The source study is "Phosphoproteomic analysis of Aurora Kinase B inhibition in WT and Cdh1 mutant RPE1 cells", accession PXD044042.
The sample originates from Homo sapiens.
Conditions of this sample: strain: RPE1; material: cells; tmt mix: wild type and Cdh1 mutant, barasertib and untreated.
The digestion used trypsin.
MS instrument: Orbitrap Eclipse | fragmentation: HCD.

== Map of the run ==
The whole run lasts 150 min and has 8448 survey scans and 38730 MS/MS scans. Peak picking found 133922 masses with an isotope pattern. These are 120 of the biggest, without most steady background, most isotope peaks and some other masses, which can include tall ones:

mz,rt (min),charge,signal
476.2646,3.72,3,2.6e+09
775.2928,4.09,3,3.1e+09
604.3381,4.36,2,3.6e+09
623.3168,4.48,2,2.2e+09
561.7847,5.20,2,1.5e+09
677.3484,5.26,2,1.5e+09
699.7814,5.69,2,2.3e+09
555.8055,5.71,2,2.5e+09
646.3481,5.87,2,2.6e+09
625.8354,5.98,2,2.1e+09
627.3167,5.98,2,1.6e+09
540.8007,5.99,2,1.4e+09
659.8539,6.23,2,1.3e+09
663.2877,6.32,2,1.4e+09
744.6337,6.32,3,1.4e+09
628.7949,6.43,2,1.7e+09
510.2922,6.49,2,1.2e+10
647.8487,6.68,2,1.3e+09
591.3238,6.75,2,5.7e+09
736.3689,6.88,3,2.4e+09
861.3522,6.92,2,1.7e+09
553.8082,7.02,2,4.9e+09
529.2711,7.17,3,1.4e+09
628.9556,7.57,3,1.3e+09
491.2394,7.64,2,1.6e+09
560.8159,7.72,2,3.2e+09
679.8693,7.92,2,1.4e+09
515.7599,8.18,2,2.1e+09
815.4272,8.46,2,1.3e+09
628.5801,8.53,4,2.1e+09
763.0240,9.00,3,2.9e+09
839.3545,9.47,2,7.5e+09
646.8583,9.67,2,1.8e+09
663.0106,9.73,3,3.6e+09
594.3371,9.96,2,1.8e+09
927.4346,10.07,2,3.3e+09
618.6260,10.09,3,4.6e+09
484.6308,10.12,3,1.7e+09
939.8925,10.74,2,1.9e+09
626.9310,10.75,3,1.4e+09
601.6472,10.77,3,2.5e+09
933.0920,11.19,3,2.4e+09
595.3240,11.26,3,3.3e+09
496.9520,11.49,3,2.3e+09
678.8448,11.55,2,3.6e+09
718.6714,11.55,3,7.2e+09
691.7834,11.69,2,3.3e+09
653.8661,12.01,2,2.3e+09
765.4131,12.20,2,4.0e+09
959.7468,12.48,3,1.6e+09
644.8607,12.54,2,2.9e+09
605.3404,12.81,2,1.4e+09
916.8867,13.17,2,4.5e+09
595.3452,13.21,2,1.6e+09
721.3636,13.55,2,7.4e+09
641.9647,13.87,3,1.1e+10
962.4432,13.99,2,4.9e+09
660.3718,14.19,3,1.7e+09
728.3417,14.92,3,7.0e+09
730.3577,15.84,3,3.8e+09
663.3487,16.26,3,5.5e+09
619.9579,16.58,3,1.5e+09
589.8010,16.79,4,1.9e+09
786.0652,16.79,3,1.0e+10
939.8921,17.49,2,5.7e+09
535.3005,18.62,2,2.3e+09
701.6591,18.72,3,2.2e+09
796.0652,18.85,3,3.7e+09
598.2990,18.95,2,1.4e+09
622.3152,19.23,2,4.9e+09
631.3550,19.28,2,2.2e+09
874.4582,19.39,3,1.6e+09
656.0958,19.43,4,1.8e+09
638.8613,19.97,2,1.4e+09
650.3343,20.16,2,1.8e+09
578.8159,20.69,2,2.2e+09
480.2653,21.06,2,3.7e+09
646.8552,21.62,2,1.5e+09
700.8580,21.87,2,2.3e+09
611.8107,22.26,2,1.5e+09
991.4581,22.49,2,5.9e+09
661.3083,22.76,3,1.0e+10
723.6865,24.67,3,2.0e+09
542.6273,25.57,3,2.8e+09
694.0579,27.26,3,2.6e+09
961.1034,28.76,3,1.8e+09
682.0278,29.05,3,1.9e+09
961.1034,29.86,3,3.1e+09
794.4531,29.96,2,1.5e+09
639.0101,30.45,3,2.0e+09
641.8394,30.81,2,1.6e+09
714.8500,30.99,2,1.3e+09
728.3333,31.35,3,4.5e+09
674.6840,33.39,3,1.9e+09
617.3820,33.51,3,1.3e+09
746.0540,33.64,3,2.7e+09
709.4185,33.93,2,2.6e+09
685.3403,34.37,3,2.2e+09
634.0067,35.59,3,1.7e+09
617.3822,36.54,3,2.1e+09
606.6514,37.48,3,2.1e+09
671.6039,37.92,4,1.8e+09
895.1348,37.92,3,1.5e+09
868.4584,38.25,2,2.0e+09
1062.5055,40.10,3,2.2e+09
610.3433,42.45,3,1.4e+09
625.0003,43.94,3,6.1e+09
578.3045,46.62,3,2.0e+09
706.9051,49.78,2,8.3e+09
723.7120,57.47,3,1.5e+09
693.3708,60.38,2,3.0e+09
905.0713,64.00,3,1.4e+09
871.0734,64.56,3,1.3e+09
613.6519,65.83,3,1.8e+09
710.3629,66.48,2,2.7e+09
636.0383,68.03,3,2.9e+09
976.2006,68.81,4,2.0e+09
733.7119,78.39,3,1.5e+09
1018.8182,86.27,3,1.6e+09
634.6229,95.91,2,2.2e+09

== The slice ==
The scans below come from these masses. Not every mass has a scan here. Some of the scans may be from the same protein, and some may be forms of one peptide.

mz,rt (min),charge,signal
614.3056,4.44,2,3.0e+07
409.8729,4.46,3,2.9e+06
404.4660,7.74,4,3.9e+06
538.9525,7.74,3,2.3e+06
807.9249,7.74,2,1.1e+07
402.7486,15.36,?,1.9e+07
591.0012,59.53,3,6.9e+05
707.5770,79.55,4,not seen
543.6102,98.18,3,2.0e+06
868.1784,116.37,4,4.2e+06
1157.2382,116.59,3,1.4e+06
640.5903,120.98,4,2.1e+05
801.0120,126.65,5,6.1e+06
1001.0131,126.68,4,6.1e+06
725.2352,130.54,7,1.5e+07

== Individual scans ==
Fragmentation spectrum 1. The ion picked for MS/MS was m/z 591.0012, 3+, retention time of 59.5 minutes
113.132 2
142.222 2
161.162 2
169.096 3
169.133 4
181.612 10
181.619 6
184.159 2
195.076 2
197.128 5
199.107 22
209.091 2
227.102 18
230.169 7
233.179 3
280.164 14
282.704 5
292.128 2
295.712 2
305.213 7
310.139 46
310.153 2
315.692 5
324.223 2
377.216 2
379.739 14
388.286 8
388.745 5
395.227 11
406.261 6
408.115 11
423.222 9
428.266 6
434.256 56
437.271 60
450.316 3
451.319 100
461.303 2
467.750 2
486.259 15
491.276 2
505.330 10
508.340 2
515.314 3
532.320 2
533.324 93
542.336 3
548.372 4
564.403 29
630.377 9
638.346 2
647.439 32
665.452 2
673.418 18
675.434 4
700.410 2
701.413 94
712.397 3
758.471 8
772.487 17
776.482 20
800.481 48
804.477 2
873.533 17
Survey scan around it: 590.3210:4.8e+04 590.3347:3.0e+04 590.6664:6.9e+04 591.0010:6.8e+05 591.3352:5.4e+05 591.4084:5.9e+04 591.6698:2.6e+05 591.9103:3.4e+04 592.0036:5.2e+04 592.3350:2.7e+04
Likeliest peptide: (tmtpro)-EVPAVPET(ph)LK(tmtpro), firm
Identified fragments:
  451.319 y1
  564.403 y2
  282.704 y2^2
  486.259 y5^2
  434.256 b1
  533.324 b2
  630.377 b3
  701.413 b4
  800.481 b5
  647.439 y3-H3PO4
  324.223 y3-H3PO4^2
  776.482 y4-H3PO4
  388.745 y4-H3PO4^2
  873.533 y5-H3PO4
  437.271 y5-H3PO4^2
  515.314 b2-H2O
  406.261 a1
  505.330 a2
  673.418 a4
  772.487 a5
  169.096 int PA
  169.133 int VP-CO
  197.128 int VP
  199.107 int PE-CO
  209.091 int PE-H2O
  227.102 int PE
  408.115 int PET(ph)
  305.213 tag ion

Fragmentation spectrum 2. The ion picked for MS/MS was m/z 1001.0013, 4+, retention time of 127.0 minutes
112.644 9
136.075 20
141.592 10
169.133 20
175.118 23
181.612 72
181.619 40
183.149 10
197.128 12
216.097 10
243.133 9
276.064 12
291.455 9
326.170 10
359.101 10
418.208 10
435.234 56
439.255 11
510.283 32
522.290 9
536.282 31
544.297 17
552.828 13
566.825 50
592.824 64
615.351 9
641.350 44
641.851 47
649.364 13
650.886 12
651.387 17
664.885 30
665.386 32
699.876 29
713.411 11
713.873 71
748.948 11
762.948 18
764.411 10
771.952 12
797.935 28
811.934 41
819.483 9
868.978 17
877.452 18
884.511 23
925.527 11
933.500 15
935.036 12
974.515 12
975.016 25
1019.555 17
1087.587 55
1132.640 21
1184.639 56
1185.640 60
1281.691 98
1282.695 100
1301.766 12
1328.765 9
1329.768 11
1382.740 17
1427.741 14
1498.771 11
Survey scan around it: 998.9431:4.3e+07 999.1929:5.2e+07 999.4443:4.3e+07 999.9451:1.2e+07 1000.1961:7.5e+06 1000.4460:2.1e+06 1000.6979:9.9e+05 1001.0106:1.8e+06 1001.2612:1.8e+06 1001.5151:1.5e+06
Likeliest peptide: (tmtpro)-LFDRNS(ph)LPVPVLETYNTC(cam)DTPPPLNNLTPYR, firm
Identified fragments:
  175.118 y1
  435.234 y3
  536.282 y4
  649.364 y5
  877.452 y7
  1087.587 y9
  544.297 y9^2
  1184.639 y10
  592.824 y10^2
  1281.691 y11
  641.350 y11^2
  1382.740 y12
  713.873 b9^2
  811.934 b11^2
  418.208 y3-NH3
  1019.555 b6-H3PO4
  510.283 b6-H3PO4^2
  1132.640 b7-H3PO4
  566.825 b7-H3PO4^2
  615.351 b8-H3PO4^2
  1328.765 b9-H3PO4
  664.885 b9-H3PO4^2
  713.411 b10-H3PO4^2
  762.948 b11-H3PO4^2
  974.515 b14-H2O^2
  975.016 b14-NH3^2
  169.133 int PV-CO
  197.128 int PV
  216.097 int NT
  243.133 int LE
  276.064 int C(cam)D
  439.255 int PVLE
  136.075 imm. Y
  641.851 y11^2 iso1
  665.386 b9-H3PO4^2 iso1
  1185.640 y10 iso1
  1282.695 y11 iso1
  1329.768 b9-H3PO4 iso1

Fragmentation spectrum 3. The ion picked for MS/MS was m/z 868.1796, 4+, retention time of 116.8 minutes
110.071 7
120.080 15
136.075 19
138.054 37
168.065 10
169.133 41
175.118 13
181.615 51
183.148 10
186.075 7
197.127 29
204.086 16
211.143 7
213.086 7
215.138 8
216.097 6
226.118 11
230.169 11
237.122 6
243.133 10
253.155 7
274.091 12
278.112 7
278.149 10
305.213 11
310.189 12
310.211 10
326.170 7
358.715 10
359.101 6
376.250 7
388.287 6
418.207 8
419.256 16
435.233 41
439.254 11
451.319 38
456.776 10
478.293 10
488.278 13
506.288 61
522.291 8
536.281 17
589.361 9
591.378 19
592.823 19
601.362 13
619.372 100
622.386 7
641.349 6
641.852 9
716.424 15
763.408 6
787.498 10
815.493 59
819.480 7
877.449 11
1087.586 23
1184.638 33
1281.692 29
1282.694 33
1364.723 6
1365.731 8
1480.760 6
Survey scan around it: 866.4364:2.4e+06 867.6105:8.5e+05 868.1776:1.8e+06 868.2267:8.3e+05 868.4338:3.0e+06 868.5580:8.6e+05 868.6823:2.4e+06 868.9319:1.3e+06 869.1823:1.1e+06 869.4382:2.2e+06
Compared with scan 2, this peptide measures about 531.29 Da lighter. The peaks in common include scan 2's y3, y4, y7, y9, y10, y10^2, y11 and y11^2.
Likeliest peptide: (tmtpro)-NSLPVPVLETYNTC(cam)DT(ph)PPPLNNLTPYR, fair; else (tmtpro)-NSLPVPVLET(ph)YNTC(cam)DTPPPLNNLTPYR, speculative; else (tmtpro)-NSLPVPVLETY(ph)NTC(cam)DTPPPLNNLTPYR, speculative
Positional isomers that this scan does not fully resolve.
Identified fragments, taking the likeliest candidate:
  175.118 y1
  435.233 y3
  536.281 y4
  763.408 y6
  877.449 y7
  1087.586 y9
  1184.638 y10
  592.823 y10^2
  1281.692 y11
  641.349 y11^2
  419.256 b1
  506.288 b2
  619.372 b3
  716.424 b4
  815.493 b5
  418.207 y3-NH3
  1364.723 y12-H3PO4
  488.278 b2-H2O
  601.362 b3-H2O
  478.293 a2
  591.378 a3
  787.498 a5
  169.133 int PV-CO
  183.148 int LP-CO
  197.127 int PV
  211.143 int LP
  215.138 int LT
  216.097 int NT
  243.133 int LE
  278.112 int YN
  310.211 int LPV
  439.254 int PVLE
  136.075 imm. Y
  305.213 tag ion
  641.852 y11^2 iso1
  1282.694 y11 iso1
  1365.731 y12-H3PO4 iso1

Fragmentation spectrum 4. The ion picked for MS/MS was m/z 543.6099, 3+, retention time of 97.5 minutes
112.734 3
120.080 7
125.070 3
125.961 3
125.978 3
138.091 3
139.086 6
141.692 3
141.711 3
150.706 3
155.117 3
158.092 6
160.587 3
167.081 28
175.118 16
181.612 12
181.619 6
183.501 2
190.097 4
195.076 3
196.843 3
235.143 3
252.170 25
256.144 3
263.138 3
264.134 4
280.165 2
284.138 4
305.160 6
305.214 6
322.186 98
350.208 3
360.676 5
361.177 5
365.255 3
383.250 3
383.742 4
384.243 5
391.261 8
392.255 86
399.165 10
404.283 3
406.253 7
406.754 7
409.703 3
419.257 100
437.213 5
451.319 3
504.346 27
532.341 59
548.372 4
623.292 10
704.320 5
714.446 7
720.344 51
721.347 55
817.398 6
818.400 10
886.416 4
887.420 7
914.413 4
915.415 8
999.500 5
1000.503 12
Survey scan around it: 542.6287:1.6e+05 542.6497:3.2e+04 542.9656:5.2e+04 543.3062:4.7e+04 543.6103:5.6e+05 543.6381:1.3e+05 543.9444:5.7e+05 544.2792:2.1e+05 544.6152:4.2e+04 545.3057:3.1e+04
Likeliest peptide: (tmtpro)-NIIS(ph)PPWDFR, firm
Identified fragments:
  175.118 y1
  322.186 y2
  437.213 y3
  623.292 y4
  720.344 y5
  360.676 y5^2
  817.398 y6
  419.257 b1
  532.341 b2
  158.092 y1-NH3
  305.160 y2-NH3
  886.416 y7-H3PO4
  999.500 y8-H3PO4
  714.446 b4-H3PO4
  391.261 a1
  504.346 a2
  256.144 int PW-CO
  284.138 int PW
  399.165 int PWD
  120.080 imm. F
  305.214 tag ion

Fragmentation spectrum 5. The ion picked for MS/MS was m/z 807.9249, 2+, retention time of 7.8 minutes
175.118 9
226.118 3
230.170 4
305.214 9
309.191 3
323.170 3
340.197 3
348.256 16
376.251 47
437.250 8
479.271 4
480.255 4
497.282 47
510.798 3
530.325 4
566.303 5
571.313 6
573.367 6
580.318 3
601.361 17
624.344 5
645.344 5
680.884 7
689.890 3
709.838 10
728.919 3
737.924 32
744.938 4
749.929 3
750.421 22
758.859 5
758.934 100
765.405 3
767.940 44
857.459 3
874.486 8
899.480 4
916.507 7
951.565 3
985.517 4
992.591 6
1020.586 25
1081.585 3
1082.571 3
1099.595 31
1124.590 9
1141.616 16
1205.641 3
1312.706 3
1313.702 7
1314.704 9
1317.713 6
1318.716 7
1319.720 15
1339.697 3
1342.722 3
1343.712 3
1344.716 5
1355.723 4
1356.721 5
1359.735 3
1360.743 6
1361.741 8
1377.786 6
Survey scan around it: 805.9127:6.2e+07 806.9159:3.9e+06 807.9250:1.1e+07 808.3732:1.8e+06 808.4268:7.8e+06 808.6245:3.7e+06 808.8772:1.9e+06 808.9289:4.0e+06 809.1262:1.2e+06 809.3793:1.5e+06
Likeliest peptide: (tmtpro)-APGAPPRS(ph)PPQR, firm
Identified fragments:
  175.118 y1
  497.282 y4
  376.251 b1
  530.325 b3
  601.361 b4
  951.565 b7
  479.271 y4-H2O
  480.255 y4-NH3
  566.303 y5-H3PO4
  916.507 y8-H3PO4
  1141.616 y11-H3PO4
  571.313 y11-H3PO4^2
  1020.586 b8-H3PO4
  510.798 b8-H3PO4^2
  348.256 a1
  573.367 a4
  758.934 p-H3PO4^2
  226.118 int PQ
  323.170 int PPQ
  305.214 tag ion

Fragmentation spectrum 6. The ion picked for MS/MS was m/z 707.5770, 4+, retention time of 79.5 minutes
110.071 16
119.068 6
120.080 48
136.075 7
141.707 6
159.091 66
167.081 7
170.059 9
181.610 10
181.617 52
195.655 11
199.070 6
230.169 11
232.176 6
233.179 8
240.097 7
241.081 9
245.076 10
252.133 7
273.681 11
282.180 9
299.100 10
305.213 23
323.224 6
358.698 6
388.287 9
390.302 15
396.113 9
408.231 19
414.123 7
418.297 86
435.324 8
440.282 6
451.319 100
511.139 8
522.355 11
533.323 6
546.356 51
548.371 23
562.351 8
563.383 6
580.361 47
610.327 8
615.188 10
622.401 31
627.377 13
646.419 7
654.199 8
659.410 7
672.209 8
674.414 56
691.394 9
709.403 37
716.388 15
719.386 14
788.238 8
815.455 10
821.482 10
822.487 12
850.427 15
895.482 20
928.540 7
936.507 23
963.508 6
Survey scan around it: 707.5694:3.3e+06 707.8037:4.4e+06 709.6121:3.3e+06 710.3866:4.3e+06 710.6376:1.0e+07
Likeliest peptide: not identified

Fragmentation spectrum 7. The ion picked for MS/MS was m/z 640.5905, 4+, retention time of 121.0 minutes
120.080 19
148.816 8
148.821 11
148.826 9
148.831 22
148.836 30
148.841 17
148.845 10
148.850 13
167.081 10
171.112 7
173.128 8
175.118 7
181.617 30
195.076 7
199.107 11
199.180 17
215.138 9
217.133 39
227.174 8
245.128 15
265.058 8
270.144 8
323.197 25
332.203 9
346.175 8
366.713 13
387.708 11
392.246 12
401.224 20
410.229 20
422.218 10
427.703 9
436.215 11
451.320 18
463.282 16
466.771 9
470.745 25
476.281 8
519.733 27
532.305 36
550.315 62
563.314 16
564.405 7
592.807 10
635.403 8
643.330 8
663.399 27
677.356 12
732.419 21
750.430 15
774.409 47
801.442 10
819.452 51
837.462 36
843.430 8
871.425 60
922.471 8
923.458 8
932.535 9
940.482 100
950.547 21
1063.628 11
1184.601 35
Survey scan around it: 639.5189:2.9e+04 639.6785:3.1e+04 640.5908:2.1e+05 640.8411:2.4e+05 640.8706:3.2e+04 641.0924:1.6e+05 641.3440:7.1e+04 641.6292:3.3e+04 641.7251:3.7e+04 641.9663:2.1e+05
Likeliest peptide: (tmtpro)-SASLSSLLITPFPS(ph)PNSSLTR, firm
Identified fragments:
  175.118 y1
  476.281 y4
  563.314 y5
  677.356 y6
  774.409 y7
  387.708 y7^2
  519.733 y9^2
  392.246 b1
  463.282 b2
  550.315 b3
  663.399 b4
  750.430 b5
  837.462 b6
  950.547 b7
  1063.628 b8
  843.430 y8-H3PO4
  422.218 y8-H3PO4^2
  940.482 y9-H3PO4
  470.745 y9-H3PO4^2
  1184.601 y11-H3PO4
  592.807 y11-H3PO4^2
  643.330 y12-H3PO4^2
  532.305 b3-H2O
  732.419 b5-H2O
  819.452 b6-H2O
  932.535 b7-H2O
  635.403 a4
  171.112 int TP-CO
  199.107 int TP
  199.180 int LL-CO
  215.138 int IT
  217.133 int PF-CO
  227.174 int LL
  245.128 int PF
  265.058 int PS(ph)
  346.175 int TPF
  120.080 imm. F

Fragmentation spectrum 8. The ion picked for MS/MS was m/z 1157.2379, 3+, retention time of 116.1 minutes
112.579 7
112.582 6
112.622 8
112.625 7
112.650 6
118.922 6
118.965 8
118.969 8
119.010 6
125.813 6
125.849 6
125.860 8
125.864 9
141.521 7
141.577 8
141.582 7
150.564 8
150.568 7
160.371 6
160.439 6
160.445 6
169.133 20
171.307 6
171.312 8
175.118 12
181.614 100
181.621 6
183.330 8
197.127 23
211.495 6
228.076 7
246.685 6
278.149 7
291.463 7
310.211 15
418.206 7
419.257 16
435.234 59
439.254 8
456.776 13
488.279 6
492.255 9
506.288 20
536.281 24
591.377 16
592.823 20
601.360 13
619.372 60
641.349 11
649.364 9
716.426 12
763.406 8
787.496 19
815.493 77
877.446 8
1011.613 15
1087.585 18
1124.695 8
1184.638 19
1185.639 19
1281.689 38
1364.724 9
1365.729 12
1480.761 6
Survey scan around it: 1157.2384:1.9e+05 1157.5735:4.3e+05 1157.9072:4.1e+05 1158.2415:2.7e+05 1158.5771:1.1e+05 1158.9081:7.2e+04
Relative to scan 2, the neutral mass is about 531.28 Da lighter. The peaks in common include that scan's y4, y5, y7, y9, y10, y10^2, y11 and y11^2.
Likeliest peptide: (tmtpro)-NSLPVPVLETYNTC(cam)DT(ph)PPPLNNLTPYR, good; else (tmtpro)-NSLPVPVLET(ph)YNTC(cam)DTPPPLNNLTPYR, speculative
Positional isomers that this scan does not fully resolve.
Identified fragments, taking the likeliest candidate:
  175.118 y1
  435.234 y3
  536.281 y4
  649.364 y5
  763.406 y6
  877.446 y7
  1087.585 y9
  1184.638 y10
  592.823 y10^2
  1281.689 y11
  641.349 y11^2
  419.257 b1
  506.288 b2
  619.372 b3
  716.426 b4
  815.493 b5
  1011.613 b7
  1124.695 b8
  418.206 y3-NH3
  1364.724 y12-H3PO4
  488.279 b2-H2O
  601.360 b3-H2O
  591.377 a3
  787.496 a5
  169.133 int PV-CO
  197.127 int PV
  310.211 int LPV
  439.254 int PVLE
  1185.639 y10 iso1
  1365.729 y12-H3PO4 iso1

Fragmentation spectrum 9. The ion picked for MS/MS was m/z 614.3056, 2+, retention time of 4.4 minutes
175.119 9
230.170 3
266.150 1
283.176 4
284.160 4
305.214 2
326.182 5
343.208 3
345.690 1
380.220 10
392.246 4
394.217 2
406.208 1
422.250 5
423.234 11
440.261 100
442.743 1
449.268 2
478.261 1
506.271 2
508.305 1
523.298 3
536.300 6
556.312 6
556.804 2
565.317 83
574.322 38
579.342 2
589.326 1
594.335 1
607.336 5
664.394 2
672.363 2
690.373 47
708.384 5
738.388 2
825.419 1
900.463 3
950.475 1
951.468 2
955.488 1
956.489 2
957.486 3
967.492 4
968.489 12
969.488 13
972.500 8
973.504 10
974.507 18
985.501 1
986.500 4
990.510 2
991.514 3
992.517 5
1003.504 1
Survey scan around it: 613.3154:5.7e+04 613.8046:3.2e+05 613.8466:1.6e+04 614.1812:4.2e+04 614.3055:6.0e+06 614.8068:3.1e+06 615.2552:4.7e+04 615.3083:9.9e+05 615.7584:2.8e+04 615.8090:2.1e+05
Likeliest peptide: (tmtpro)-SGSAT(ph)PPAR, firm
Identified fragments:
  175.119 y1
  343.208 y3
  440.261 y4
  392.246 b1
  449.268 b2
  536.300 b3
  607.336 b4
  326.182 y3-NH3
  422.250 y4-H2O
  423.234 y4-NH3
  523.298 y5-H3PO4
  594.335 y6-H3PO4
  738.388 y8-H3PO4
  589.326 b4-H2O
  690.373 b5-H3PO4
  508.305 a3
  579.342 a4
  565.317 p-H3PO4^2
  266.150 int PPA
  305.214 tag ion

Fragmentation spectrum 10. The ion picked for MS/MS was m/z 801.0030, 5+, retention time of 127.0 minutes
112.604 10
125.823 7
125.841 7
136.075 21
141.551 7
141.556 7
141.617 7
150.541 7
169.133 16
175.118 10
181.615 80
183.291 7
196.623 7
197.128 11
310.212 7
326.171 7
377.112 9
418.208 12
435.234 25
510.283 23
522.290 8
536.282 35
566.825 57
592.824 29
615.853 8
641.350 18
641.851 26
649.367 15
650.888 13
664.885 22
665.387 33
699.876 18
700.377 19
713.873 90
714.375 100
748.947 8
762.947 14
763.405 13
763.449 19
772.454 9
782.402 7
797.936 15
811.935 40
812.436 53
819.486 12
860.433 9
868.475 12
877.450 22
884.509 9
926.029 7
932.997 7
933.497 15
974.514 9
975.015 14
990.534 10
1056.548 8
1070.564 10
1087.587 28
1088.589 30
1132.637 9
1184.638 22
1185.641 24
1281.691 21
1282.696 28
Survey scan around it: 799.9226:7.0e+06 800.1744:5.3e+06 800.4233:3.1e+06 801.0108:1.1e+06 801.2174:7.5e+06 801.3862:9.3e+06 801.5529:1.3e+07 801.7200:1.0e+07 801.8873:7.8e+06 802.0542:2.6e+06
The same neutral mass as scan 2, in a different charge state and at about the same time. The peaks in common include that scan's y4, y5, y7, y9, y10, y10^2, y11 and y11^2.
Likeliest peptide: (tmtpro)-LFDRNS(ph)LPVPVLETYNTC(cam)DTPPPLNNLTPYR, firm
Identified fragments:
  175.118 y1
  435.234 y3
  536.282 y4
  649.367 y5
  763.405 y6
  877.450 y7
  990.534 y8
  1087.587 y9
  1184.638 y10
  592.824 y10^2
  1281.691 y11
  641.350 y11^2
  713.873 b9^2
  811.935 b11^2
  868.475 b12^2
  932.997 b13^2
  418.208 y3-NH3
  1070.564 y9-NH3
  510.283 b6-H3PO4^2
  1132.637 b7-H3PO4
  566.825 b7-H3PO4^2
  664.885 b9-H3PO4^2
  762.947 b11-H3PO4^2
  819.486 b12-H3PO4^2
  974.514 b14-H2O^2
  975.015 b14-NH3^2
  169.133 int PV-CO
  197.128 int PV
  310.212 int LPV
  377.112 int TC(cam)D
  136.075 imm. Y
  641.851 y11^2 iso1
  665.387 b9-H3PO4^2 iso1
  714.375 b9^2 iso1
  763.449 b11-H3PO4^2 iso1
  812.436 b11^2 iso1
  933.497 b13^2 iso1
  1088.589 y9 iso1
  1185.641 y10 iso1
  1282.696 y11 iso1

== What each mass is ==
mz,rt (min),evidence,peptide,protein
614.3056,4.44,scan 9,(tmtpro)-SGSAT(ph)PPAR,NHERF2
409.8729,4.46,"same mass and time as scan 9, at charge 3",(tmtpro)-SGSAT(ph)PPAR,NHERF2
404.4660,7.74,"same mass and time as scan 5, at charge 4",(tmtpro)-APGAPPRS(ph)PPQR,NHERF2
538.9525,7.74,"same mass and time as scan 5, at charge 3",(tmtpro)-APGAPPRS(ph)PPQR,NHERF2
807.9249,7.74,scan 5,(tmtpro)-APGAPPRS(ph)PPQR,NHERF2
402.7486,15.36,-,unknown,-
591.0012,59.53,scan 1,(tmtpro)-EVPAVPET(ph)LK(tmtpro),RPL7
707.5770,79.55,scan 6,unknown,-
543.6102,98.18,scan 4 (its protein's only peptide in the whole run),(tmtpro)-NIIS(ph)PPWDFR,CDC16 (rests on one peptide)
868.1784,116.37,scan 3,(tmtpro)-NSLPVPVLETYNTC(cam)DT(ph)PPPLNNLTPYR (site uncertain),WASF2
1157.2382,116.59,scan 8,(tmtpro)-NSLPVPVLETYNTC(cam)DT(ph)PPPLNNLTPYR (site uncertain),WASF2
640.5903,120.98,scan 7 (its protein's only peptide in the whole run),(tmtpro)-SASLSSLLITPFPS(ph)PNSSLTR,FNIP1 (rests on one peptide)
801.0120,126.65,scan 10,(tmtpro)-LFDRNS(ph)LPVPVLETYNTC(cam)DTPPPLNNLTPYR,WASF2
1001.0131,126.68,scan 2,(tmtpro)-LFDRNS(ph)LPVPVLETYNTC(cam)DTPPPLNNLTPYR,WASF2
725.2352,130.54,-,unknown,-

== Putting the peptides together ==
- Scans 2, 3, 8 and 10: 2 peptides of Actin-binding protein WASF2 (WASF2, Q9Y6W5). These scans cover residues 110-140 of its 498 residues.
- Scans 5 and 9: 2 peptides of Isoform 3 of Na(+)/H(+) exchange regulatory cofactor NHE-RF2 (NHERF2, Q15599-3). These scans cover residues 4-24 of its 226 residues.